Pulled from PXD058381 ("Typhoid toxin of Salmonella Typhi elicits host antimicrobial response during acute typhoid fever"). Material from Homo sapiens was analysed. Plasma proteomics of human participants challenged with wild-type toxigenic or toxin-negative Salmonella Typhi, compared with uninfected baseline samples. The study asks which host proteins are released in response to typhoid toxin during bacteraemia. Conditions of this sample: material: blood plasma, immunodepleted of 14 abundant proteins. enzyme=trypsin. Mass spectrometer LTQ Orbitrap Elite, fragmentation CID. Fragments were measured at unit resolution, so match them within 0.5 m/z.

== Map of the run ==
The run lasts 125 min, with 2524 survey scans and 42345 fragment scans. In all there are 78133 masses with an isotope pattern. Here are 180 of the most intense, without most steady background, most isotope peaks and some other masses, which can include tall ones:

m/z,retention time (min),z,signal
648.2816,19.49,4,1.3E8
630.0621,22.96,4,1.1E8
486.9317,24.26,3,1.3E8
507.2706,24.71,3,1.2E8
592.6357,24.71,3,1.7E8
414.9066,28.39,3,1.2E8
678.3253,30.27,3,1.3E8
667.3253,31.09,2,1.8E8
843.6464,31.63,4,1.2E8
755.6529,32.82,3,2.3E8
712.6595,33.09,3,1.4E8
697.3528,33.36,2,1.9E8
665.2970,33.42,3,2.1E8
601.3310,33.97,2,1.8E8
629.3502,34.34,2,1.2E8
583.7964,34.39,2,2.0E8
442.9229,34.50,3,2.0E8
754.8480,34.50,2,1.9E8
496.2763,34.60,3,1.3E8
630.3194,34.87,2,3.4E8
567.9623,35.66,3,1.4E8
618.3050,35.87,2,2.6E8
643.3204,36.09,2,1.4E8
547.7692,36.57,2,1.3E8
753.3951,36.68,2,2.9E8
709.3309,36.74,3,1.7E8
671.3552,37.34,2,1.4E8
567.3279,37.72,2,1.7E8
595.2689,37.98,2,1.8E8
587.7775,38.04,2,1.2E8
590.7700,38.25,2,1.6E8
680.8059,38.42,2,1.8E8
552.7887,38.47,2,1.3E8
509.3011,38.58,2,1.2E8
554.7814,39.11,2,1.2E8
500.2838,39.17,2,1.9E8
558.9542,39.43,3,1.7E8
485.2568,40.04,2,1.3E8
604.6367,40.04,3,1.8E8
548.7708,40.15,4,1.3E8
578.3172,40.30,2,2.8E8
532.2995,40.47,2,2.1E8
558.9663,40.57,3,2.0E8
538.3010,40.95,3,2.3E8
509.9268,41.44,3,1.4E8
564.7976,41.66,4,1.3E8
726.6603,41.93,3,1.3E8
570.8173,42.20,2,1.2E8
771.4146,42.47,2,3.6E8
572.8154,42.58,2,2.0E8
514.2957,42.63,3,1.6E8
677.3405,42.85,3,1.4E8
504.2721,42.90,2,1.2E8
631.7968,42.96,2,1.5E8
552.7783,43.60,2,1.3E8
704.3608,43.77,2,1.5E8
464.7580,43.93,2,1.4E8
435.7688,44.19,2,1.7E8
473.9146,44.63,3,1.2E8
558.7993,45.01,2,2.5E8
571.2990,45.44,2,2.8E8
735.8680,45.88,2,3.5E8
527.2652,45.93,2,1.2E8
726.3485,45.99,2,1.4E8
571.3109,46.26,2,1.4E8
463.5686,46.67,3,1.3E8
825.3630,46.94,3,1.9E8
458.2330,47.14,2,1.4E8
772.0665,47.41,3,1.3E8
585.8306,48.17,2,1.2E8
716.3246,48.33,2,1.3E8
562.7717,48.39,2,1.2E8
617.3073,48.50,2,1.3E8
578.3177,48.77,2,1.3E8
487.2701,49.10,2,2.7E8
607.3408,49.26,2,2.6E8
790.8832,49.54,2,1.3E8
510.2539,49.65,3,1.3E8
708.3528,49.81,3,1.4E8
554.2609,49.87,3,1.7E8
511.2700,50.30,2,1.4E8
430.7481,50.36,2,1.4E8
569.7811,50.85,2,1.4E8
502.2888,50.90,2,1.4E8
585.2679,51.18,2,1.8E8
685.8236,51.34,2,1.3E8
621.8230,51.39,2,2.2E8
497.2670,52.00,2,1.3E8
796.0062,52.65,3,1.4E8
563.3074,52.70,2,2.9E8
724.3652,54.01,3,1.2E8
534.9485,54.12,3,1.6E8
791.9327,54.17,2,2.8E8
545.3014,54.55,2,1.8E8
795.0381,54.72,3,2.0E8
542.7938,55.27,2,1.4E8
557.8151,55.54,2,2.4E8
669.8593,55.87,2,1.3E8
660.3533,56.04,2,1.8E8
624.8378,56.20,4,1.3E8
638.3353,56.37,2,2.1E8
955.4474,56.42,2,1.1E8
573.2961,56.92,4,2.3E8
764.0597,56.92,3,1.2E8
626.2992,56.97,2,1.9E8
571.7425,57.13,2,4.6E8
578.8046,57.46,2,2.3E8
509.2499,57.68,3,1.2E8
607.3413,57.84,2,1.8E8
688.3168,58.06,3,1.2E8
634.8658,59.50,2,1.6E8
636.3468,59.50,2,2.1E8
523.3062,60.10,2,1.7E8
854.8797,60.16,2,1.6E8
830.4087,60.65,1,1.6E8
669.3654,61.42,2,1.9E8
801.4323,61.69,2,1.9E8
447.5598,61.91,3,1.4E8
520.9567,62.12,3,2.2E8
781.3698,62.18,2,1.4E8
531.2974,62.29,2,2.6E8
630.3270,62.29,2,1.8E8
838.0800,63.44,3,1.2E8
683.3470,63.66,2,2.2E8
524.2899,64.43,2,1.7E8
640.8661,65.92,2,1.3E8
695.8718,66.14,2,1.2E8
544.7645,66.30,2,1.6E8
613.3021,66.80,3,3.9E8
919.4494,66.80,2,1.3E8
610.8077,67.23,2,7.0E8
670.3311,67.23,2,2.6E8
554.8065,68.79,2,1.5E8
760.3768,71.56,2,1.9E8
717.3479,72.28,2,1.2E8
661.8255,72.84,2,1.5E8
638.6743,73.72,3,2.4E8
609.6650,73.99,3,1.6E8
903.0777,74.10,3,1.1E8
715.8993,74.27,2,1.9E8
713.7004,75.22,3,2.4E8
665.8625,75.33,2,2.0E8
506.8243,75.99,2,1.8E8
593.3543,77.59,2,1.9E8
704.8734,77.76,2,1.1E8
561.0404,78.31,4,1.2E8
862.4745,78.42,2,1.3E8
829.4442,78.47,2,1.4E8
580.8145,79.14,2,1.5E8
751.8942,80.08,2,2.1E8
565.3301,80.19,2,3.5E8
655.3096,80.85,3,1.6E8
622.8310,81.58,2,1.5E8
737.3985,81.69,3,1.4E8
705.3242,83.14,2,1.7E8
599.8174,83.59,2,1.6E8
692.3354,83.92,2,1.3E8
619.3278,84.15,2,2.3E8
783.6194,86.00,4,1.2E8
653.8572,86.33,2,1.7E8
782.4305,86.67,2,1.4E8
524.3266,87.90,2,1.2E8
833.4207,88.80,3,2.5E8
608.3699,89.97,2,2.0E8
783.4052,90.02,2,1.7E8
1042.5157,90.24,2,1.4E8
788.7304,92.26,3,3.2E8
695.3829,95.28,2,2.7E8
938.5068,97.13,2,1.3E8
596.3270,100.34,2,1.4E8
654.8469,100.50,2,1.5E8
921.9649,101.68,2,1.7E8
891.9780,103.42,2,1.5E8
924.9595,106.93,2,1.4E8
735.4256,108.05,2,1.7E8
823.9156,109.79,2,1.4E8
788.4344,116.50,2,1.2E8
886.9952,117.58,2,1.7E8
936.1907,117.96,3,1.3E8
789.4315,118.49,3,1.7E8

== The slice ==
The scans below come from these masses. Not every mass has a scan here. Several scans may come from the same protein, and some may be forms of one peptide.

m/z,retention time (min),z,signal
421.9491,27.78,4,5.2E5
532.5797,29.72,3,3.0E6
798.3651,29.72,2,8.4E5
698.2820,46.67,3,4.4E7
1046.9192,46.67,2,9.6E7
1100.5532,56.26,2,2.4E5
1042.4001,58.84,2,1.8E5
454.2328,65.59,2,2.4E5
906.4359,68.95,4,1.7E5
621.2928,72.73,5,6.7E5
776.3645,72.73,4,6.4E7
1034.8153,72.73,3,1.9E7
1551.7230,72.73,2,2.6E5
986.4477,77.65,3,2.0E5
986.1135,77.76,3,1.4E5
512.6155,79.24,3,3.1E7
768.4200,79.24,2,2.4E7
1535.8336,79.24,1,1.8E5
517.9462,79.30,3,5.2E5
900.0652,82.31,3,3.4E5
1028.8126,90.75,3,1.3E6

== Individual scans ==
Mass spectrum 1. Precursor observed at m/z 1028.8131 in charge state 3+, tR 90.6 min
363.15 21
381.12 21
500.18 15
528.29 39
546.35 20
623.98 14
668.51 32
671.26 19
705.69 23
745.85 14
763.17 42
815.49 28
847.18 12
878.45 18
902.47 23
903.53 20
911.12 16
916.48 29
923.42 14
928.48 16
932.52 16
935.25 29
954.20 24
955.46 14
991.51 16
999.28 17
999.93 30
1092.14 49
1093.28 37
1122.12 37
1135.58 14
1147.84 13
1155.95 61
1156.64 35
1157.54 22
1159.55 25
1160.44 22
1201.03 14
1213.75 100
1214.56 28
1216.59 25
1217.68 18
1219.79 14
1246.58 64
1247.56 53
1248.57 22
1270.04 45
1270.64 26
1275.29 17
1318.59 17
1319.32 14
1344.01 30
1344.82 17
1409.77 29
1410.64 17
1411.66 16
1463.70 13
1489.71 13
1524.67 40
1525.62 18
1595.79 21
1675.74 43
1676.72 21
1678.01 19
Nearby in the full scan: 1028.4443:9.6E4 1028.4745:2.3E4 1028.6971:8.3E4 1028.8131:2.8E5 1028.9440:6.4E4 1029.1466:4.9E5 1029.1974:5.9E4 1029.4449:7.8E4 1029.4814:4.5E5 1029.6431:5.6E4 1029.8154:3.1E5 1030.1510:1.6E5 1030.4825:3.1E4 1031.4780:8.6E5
Suggested sequence: E(-18.01)LSSFIDKGQELC(+57.02)ADYSENTFTEYKK
Assignment confidence: 35%
Alternatives: ELSS(-18.01)FIDKGQELC(+57.02)ADYSENTFTEYKK (25%); ELS(-18.01)SFIDKGQELC(+57.02)ADYSENTFTEYKK (25%)
Peak assignments (best match):
381.12 → b4-H2O
528.29 → b5-H2O
546.35 → b5
623.98 → y10++ or y15+++
668.51 → y5
745.85 → b13++
763.17 → y12++
815.49 → y6
847.18 → y21+++
878.45 → y14++
902.47 → b8
911.12 → b16-H2O++
916.48 → y7
935.25 → y15++
999.93 → y16++
1092.14 → y18++
1135.58 → b20++
1155.95 → y19++
1159.55 → y9
1160.44 → y9 isotope
1213.75 → y20++
1216.59 → b11
1217.68 → b11 isotope
1246.58 → y10
1247.56 → y10 isotope
1270.04 → y21++
1344.01 → y22++
1409.77 → y11
1410.64 → y11 isotope
1489.71 → b13
1524.67 → y12
1525.62 → y12 isotope
1595.79 → y13
1675.74 → b15
1676.72 → b15 isotope

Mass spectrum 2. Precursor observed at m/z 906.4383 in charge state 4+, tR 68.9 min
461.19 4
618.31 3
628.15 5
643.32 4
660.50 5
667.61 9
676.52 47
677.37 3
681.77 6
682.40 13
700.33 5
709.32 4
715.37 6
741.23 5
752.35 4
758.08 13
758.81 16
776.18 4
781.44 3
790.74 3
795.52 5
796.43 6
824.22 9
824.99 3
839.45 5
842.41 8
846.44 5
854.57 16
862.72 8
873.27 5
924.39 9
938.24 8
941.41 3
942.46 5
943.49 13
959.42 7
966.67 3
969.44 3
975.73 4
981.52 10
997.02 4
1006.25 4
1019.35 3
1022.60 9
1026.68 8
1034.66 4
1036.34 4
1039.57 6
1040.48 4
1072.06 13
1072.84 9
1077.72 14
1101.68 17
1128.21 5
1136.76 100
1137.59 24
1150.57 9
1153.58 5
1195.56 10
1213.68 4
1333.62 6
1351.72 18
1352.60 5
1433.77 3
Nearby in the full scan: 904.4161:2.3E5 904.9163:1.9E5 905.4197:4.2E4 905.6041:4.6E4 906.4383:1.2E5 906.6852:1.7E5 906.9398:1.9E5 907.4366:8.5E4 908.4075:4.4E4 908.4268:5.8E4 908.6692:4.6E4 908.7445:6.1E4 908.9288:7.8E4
Suggested sequence: KLC(+57.02)MAALKHQPQEFPTYVEPTNDEIC(+57.02)EAFR
Assignment confidence: 99%
Peak assignments:
676.52 → y11++
682.40 → y5
795.52 → y6
824.22 → b21+++
842.41 → b14++
924.39 → y7
981.52 → b25+++
1022.60 → b17++ or y8-NH3
1039.57 → y8
1040.48 → y8 isotope
1072.06 → b18++
1077.72 → b27+++
1101.68 → b28+++
1136.76 → b19++
1150.57 → b29+++
1153.58 → y9
1333.62 → y11-H2O
1351.72 → y11
1352.60 → y11 isotope

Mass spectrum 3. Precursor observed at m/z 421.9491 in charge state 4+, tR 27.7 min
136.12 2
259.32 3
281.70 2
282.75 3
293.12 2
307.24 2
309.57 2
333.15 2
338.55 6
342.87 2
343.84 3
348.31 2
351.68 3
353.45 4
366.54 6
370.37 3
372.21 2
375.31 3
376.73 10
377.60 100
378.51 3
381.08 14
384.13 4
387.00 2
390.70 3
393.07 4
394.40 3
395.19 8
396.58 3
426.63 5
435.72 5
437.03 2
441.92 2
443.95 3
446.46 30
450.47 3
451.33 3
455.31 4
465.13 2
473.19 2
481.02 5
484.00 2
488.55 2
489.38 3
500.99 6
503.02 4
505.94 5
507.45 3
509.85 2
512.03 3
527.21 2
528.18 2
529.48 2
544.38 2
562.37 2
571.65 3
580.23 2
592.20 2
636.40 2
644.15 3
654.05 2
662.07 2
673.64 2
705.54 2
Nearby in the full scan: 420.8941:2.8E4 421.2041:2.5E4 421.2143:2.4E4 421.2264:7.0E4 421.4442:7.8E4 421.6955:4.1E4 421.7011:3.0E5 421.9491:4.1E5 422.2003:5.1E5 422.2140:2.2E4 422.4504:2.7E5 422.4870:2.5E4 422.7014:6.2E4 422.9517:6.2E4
Suggested sequence: no peptide assigned

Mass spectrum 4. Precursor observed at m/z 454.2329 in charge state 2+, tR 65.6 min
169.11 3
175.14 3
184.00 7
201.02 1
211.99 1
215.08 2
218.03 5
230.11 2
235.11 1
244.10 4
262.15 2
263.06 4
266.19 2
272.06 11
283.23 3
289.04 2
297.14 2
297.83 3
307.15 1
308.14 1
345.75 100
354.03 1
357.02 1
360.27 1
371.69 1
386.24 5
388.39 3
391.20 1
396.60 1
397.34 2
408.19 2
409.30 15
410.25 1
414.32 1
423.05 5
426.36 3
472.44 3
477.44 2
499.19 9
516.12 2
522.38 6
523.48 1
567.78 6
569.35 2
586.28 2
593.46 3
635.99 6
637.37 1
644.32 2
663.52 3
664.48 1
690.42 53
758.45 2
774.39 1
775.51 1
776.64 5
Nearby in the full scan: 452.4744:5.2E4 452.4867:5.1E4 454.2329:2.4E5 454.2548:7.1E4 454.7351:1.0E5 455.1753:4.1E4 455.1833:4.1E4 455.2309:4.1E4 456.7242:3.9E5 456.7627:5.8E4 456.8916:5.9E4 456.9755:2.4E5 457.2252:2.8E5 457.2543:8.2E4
Suggested sequence: GC(+57.02)PAIHPR
Assignment confidence: 99%
Peak assignments:
175.14 → y1
218.03 → b2
272.06 → y2
297.14 → b3-H2O
345.75 → y6++
386.24 → b4
409.30 → y3
410.25 → y3 isotope
499.19 → b5
522.38 → y4
523.48 → y4 isotope
593.46 → y5
690.42 → y6

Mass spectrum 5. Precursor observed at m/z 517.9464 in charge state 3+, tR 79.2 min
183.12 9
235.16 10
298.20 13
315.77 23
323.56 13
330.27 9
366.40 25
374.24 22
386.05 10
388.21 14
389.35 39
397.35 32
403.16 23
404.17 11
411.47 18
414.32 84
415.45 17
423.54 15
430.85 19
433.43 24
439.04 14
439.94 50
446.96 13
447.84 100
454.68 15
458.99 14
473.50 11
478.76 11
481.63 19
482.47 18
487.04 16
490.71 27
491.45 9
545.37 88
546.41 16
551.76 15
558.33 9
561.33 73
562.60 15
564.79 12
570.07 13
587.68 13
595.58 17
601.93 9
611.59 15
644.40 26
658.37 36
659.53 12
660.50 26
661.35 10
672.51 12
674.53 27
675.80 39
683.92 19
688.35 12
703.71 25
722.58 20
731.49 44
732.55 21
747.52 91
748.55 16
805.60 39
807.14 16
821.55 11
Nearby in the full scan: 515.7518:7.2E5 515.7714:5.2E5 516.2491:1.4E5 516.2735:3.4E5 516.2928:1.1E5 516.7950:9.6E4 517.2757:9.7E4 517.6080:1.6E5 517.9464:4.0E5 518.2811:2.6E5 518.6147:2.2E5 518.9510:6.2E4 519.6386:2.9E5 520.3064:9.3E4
Suggested sequence: WKETLFSVM(+15.99)PGLK
Assignment confidence: 80%
Alternatives: something else (20%)
Peak assignments:
298.20 → b2-NH3
374.24 → y7++
397.35 → y4-NH3
414.32 → y4
415.45 → y4 isotope
446.96 → b7++
447.84 → y8++
545.37 → b4
546.41 → b4 isotope
561.33 → y5
570.07 → b9++
658.37 → b5
659.53 → b5 isotope
660.50 → y6
661.35 → y6 isotope
703.71 → b12++
747.52 → y7
748.55 → y7 isotope
805.60 → b6

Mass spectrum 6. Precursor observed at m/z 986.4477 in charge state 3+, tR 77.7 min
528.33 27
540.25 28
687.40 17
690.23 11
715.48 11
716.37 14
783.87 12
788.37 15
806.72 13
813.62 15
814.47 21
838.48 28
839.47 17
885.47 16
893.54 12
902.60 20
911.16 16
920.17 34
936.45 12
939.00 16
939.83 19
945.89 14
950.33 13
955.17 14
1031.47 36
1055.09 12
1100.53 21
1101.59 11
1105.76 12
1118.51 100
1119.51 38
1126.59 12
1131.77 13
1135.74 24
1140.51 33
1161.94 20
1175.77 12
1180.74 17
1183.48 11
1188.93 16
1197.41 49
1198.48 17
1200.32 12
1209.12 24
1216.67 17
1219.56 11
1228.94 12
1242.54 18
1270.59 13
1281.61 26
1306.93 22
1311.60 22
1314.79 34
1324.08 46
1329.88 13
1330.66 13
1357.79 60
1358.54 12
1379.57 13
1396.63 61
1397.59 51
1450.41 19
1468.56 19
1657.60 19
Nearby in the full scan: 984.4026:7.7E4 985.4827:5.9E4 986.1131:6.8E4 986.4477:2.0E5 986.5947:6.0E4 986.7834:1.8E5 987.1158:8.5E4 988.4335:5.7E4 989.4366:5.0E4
Suggested sequence: ELSSFIDKGQ(-17.03)ELC(+57.02)ADYSENTFTEYK
Assignment confidence: 30%
Alternatives: something else (70%)
Peak assignments:
540.25 → y4
687.40 → y5
788.37 → y6
814.47 → y13++
920.17 → b16++
955.17 → b17-H2O++
1031.47 → y8
1100.53 → y9-H2O
1101.59 → y9-H2O isotope
1118.51 → y9
1119.51 → y9 isotope
1197.41 → y20++
1281.61 → y10
1314.79 → y22++
1330.66 → b12
1357.79 → y23++
1379.57 → y11-NH3
1396.63 → y11
1397.59 → y11 isotope

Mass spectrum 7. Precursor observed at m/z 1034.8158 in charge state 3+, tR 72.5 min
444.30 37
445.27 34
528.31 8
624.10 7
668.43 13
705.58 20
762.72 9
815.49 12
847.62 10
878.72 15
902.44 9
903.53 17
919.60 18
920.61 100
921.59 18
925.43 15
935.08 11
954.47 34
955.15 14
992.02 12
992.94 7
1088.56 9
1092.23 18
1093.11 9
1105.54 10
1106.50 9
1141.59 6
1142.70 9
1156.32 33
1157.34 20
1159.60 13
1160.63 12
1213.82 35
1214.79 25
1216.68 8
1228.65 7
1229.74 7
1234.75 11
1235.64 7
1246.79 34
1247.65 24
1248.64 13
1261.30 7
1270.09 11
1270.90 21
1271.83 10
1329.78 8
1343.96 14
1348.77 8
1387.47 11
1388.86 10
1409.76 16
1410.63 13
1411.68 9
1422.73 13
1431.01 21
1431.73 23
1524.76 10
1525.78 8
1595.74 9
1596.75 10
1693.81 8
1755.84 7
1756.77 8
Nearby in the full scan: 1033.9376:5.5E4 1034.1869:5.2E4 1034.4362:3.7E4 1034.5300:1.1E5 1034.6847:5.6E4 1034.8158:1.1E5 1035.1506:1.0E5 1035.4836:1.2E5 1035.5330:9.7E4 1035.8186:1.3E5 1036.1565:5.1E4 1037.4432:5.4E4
Suggested sequence: ELSSFIDKGQELC(+57.02)ADYSENTFTEYKK
Assignment confidence: 99%
Peak assignments:
668.43 → y5
705.58 → y11++
815.49 → y6
847.62 → b15++
878.72 → y14++
903.53 → b8-NH3
920.61 → b8
921.59 → b8 isotope
925.43 → y23+++
935.08 → y15++
954.47 → y24+++
992.02 → y25+++
1088.56 → b10-NH3
1092.23 → y18++
1105.54 → b10
1106.50 → b10 isotope
1141.59 → y9-H2O
1142.70 → y9-NH3
1156.32 → y19++
1159.60 → y9
1213.82 → y20++
1216.68 → b11-H2O
1228.65 → y10-H2O
1229.74 → y10-NH3
1234.75 → b11
1235.64 → b11 isotope
1246.79 → y10
1247.65 → y10 isotope
1261.30 → y21-H2O++
1270.09 → y21++
1329.78 → b12-H2O
1343.96 → y22++
1387.47 → y23++
1409.76 → y11
1410.63 → y11 isotope
1431.01 → y24++
1524.76 → y12
1525.78 → y12 isotope
1595.74 → y13
1596.75 → y13 isotope
1693.81 → b15
1755.84 → y14
1756.77 → y14 isotope

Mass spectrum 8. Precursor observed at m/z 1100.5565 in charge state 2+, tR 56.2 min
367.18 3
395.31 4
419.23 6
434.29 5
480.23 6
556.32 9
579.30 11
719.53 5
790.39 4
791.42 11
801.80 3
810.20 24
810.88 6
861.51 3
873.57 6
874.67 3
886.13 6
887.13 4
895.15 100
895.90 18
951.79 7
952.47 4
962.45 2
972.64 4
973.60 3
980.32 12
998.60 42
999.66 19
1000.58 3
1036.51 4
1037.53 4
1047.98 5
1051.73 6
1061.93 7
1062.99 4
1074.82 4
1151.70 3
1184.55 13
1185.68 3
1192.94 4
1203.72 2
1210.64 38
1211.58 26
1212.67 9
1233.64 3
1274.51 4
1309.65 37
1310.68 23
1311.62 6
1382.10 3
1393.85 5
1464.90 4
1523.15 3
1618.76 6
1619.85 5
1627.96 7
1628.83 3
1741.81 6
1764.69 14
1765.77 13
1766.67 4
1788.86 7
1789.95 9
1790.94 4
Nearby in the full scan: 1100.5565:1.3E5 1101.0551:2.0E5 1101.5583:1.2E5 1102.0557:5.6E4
Suggested sequence: QLGLP(+15.99)GPPDVPDHAAYHPFR
Assignment confidence: 75%
Alternatives: something else (25%)
Peak assignments:
395.31 → b4-NH3
419.23 → y3
556.32 → y4
790.39 → y6
810.20 → y14++
861.51 → y7
873.57 → b9-H2O
874.67 → b9-H2O isotope
895.15 → y16++
972.64 → b10-H2O
980.32 → y18++
998.60 → y8
999.66 → y8 isotope
1036.51 → y19++
1184.55 → b12-H2O
1210.64 → y10
1211.58 → y10 isotope
1309.65 → y11
1310.68 → y11 isotope
1618.76 → y14
1619.85 → y14 isotope
1788.86 → y16
1789.95 → y16 isotope

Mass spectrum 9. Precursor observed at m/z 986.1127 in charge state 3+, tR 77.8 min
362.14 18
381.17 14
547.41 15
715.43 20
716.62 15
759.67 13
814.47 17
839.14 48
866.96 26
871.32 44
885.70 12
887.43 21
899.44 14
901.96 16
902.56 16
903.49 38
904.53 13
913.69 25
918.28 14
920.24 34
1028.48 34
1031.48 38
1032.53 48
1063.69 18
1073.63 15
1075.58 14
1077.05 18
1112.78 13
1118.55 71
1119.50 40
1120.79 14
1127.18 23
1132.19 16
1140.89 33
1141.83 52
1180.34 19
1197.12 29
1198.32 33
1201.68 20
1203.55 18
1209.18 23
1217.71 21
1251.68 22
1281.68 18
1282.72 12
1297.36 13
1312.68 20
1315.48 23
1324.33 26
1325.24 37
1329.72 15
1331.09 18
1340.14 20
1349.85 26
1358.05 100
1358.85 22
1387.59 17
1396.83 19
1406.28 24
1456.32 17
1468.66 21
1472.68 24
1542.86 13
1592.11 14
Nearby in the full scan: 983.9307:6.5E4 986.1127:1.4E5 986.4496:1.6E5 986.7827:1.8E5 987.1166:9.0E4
Against scan 7, this peptide measures about 146.11 Da lighter. Moved by the same mass, divided by the ion's charge: that scan's y20++ to 1140.89 (y19++ here), y21++ to 1197.12 (y20++ here), y24++ to 1358.05 (y23++ here).
Suggested sequence: ELSSFID(-18.01)KGQELC(+57.02)ADYSENTFTEYK
Assignment confidence: 60%
Alternatives: ELSSFIDKGQE(-18.01)LC(+57.02)ADYSENTFTEYK (20%); something else (20%)
Peak assignments (best match):
814.47 → y13++
871.32 → y14++
902.56 → b8 or y7
920.24 → b16++
1031.48 → y8
1118.55 → y9
1119.50 → y9 isotope
1140.89 → y19++
1197.12 → y20++
1209.18 → b21++
1281.68 → y10
1282.72 → y10 isotope
1324.33 → b23++
1329.72 → b12
1358.05 → y23++
1396.83 → b24-H2O++ or y11

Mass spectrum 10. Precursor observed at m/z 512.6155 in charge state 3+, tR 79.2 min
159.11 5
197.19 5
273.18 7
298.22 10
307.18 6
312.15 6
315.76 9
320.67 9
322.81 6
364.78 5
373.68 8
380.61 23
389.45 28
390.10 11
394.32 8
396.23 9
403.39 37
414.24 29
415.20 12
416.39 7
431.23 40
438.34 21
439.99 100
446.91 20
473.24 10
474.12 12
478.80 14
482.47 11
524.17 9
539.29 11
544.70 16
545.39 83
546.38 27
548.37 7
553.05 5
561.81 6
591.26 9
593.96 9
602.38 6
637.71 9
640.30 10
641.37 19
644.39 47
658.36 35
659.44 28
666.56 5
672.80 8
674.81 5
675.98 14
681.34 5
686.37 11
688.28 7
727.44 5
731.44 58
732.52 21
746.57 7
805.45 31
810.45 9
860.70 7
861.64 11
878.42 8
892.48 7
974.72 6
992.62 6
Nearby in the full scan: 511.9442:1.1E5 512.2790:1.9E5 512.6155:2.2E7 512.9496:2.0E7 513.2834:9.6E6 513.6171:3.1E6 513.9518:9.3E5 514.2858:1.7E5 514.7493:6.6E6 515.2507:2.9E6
Suggested sequence: WKETLFSVMPGLK
Assignment confidence: 99%
Peak assignments:
298.22 → b2-NH3
322.81 → y6++
394.32 → b6-H2O++
396.23 → y4-H2O
403.39 → b6++
414.24 → y4
439.99 → y8++
446.91 → b7++
545.39 → y5 or b4
561.81 → b9++
640.30 → b5-H2O
641.37 → b5-NH3
644.39 → y6
658.36 → b5
666.56 → y12-H2O++
686.37 → b12-H2O++
731.44 → y7
732.52 → y7 isotope
805.45 → b6
878.42 → y8
892.48 → b7

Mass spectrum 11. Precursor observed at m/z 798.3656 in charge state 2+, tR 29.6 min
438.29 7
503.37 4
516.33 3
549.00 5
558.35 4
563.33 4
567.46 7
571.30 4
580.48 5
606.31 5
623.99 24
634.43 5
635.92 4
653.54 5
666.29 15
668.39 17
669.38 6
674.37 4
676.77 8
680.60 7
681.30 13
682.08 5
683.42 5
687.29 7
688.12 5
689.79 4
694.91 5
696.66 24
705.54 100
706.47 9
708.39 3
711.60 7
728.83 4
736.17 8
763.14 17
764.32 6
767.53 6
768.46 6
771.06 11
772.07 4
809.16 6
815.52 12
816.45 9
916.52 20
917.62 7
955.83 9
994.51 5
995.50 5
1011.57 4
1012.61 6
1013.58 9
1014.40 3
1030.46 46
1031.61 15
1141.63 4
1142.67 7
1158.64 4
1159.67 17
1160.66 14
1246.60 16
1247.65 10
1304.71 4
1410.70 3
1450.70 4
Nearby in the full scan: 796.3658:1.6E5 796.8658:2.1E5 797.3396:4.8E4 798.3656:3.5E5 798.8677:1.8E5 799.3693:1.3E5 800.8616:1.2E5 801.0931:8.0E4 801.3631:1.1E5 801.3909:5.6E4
Compared with scan 7, the neutral mass is about 1506.71 Da lighter. The peaks in common include scan 7's y5, y6, y9, y10 and y11++.
Suggested sequence: ADYSENTFTEYKK
Assignment confidence: 99%
Peak assignments:
438.29 → y3
567.46 → y4
580.48 → y9++
623.99 → y10++
668.39 → y5
669.38 → y5 isotope
696.66 → y11-H2O++
705.54 → y11++
763.14 → y12++ or b7-H2O
815.52 → y6
916.52 → y7
917.62 → y7 isotope
1011.57 → b9-H2O
1013.58 → y8-NH3
1014.40 → y8-NH3 isotope
1030.46 → y8
1031.61 → y8 isotope
1142.67 → y9-NH3
1158.64 → b10
1159.67 → y9
1160.66 → y9 isotope
1246.60 → y10
1247.65 → y10 isotope

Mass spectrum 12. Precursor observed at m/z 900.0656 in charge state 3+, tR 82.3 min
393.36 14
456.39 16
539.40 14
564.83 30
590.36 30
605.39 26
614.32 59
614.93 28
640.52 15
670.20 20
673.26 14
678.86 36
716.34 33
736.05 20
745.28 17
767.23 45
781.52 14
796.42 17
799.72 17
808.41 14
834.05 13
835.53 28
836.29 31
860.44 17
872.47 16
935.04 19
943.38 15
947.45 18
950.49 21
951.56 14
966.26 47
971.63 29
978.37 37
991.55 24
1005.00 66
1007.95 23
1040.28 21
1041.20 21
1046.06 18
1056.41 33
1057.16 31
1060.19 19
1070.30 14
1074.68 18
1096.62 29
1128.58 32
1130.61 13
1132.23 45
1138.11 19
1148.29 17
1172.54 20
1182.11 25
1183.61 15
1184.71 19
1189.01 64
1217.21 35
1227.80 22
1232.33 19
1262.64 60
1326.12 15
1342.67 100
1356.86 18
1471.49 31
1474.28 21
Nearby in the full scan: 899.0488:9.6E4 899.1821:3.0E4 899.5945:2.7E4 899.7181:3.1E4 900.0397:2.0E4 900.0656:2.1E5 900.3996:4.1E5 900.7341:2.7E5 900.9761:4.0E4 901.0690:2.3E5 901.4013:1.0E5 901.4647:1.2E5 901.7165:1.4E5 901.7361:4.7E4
Suggested sequence: HQPQEFPTYVEPTNDEIC(+47.98)EAFR
Assignment confidence: 40%
Alternatives: something else (60%)
Peak assignments:
393.36 → y3
564.83 → b9++
614.32 → b10++
673.26 → y5
678.86 → b11++
767.23 → b6
947.45 → b8-H2O
966.26 → y16++
1040.28 → y17++
1128.58 → b9
1189.01 → b20++
1217.21 → y20++
1262.64 → b21++
1342.67 → y11
1471.49 → y12

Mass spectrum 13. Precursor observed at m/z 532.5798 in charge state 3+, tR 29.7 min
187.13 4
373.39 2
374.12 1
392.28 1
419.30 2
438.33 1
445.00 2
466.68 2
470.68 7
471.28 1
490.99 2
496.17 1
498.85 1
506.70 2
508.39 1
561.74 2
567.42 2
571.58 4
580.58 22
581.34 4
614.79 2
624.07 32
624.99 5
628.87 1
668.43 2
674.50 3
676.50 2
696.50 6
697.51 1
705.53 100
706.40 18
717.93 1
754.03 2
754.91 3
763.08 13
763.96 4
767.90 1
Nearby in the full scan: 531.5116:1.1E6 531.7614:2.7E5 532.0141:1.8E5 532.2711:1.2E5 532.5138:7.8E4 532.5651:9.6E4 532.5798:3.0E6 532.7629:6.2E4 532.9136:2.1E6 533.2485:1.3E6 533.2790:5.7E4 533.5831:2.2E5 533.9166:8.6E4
Same neutral mass as scan 11, at another charge and at about the same time. Shared peaks include that scan's y9++, y10++ and y11++.
Suggested sequence: ADYSENTFTEYKK
Assignment confidence: 99%
Peak assignments:
187.13 → b2
419.30 → b4-H2O
470.68 → y11+++
580.58 → y9++
624.07 → y10++
696.50 → y11-H2O++
705.53 → y11++
754.03 → y12-H2O++
763.08 → y12++

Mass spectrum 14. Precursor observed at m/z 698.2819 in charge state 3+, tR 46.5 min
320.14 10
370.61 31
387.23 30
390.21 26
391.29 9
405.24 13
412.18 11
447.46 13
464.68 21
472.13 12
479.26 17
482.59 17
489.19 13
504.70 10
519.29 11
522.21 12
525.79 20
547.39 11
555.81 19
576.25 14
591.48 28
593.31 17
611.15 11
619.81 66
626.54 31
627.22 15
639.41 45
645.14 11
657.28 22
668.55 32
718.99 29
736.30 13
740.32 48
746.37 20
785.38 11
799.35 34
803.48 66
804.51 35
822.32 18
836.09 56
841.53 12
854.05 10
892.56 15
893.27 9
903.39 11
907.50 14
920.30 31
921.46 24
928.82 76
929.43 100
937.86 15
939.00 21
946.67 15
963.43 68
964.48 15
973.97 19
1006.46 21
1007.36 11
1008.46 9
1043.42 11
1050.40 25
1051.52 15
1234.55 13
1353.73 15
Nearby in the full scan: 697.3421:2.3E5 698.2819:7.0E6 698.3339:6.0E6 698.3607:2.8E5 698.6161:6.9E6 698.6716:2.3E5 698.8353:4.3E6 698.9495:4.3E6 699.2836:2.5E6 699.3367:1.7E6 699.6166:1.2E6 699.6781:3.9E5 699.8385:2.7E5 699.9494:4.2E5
Suggested sequence: SLGEC(+57.02)C(+57.02)DVEDSTTC(+57.02)FNAK
Assignment confidence: 99%
Peak assignments:
387.23 → b4
479.26 → y4
519.29 → a5
522.21 → y9++
525.79 → b9++
547.39 → b5
626.54 → b11++
639.41 → y5
668.55 → b12-H2O++
718.99 → b13-H2O++
740.32 → y6
822.32 → b7
841.53 → y7
854.05 → y14++
903.39 → b8-H2O
929.43 → b16-H2O++
973.97 → b17++
1043.42 → y9
1050.40 → b9
1051.52 → b9 isotope
1234.55 → b11-H2O
1353.73 → b12

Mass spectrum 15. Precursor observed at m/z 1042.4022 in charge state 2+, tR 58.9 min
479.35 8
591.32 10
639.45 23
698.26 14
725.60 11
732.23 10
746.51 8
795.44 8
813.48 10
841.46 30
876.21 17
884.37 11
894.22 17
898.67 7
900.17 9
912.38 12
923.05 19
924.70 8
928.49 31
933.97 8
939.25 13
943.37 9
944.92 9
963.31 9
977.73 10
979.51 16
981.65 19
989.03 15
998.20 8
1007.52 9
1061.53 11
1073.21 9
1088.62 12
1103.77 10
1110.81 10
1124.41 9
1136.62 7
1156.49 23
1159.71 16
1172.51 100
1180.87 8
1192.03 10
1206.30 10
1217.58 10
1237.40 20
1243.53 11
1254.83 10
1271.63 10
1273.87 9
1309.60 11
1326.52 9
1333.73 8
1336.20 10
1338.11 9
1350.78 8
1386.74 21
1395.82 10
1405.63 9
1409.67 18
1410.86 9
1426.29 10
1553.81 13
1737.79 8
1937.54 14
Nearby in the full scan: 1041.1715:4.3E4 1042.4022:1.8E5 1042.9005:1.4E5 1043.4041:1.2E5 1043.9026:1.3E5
Suggested sequence: SLGEC(+47.98)C(+57.02)DVEDSTTC(+57.02)FNAK
Assignment confidence: 35%
Alternatives: something else (65%)
Peak assignments:
479.35 → y4
639.45 → y5
698.26 → b6
795.44 → b7-H2O
841.46 → y7
884.37 → a8
912.38 → b8
928.49 → y8
1156.49 → b10
1172.51 → y10
1243.53 → b11
1271.63 → y11
1326.52 → b12-H2O
1386.74 → y12

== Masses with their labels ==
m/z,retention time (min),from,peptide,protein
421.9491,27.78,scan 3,not assigned,-
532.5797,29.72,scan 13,ADYSENTFTEYKK,GC
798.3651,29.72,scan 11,ADYSENTFTEYKK,GC
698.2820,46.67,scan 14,SLGEC(+57.02)C(+57.02)DVEDSTTC(+57.02)FNAK,GC
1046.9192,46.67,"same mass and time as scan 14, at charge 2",SLGEC(+57.02)C(+57.02)DVEDSTTC(+57.02)FNAK,GC
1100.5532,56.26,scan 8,QLGLP(+15.99)GPPDVPDHAAYHPFR (uncertain),"ITIH4, if the peptide is right"
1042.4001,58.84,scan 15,SLGEC(+47.98)C(+57.02)DVEDSTTC(+57.02)FNAK (only a guess),"GC, if the peptide is right"
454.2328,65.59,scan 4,GC(+57.02)PAIHPR,PGLYRP2
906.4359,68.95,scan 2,KLC(+57.02)MAALKHQPQEFPTYVEPTNDEIC(+57.02)EAFR,GC
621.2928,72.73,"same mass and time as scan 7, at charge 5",ELSSFIDKGQELC(+57.02)ADYSENTFTEYKK,GC
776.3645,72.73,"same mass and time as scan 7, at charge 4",ELSSFIDKGQELC(+57.02)ADYSENTFTEYKK,GC
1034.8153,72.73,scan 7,ELSSFIDKGQELC(+57.02)ADYSENTFTEYKK,GC
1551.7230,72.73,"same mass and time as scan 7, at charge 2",ELSSFIDKGQELC(+57.02)ADYSENTFTEYKK,GC
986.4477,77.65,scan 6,ELSSFIDKGQ(-17.03)ELC(+57.02)ADYSENTFTEYK (only a guess),"GC, if the peptide is right"
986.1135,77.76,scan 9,ELSSFID(-18.01)KGQELC(+57.02)ADYSENTFTEYK (uncertain),"GC, if the peptide is right"
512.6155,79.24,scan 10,WKETLFSVMPGLK,ITIH4
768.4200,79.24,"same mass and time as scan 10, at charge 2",WKETLFSVMPGLK,ITIH4
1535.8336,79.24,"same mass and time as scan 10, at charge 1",WKETLFSVMPGLK,ITIH4
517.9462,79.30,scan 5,WKETLFSVM(+15.99)PGLK (uncertain),"ITIH4, if the peptide is right"
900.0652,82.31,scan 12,HQPQEFPTYVEPTNDEIC(+47.98)EAFR (only a guess),"GC, if the peptide is right"
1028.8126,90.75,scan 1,E(-18.01)LSSFIDKGQELC(+57.02)ADYSENTFTEYKK (site uncertain),GC

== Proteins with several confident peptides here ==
- Scans 1, 2, 7, 11, 13 and 14: 4 peptides of Vitamin D-binding protein (GC, P02774). These scans cover residues 120-149, 371-388 and 395-420 of its 474 residues. Scans 6, 9, 12 and 15 may belong here too.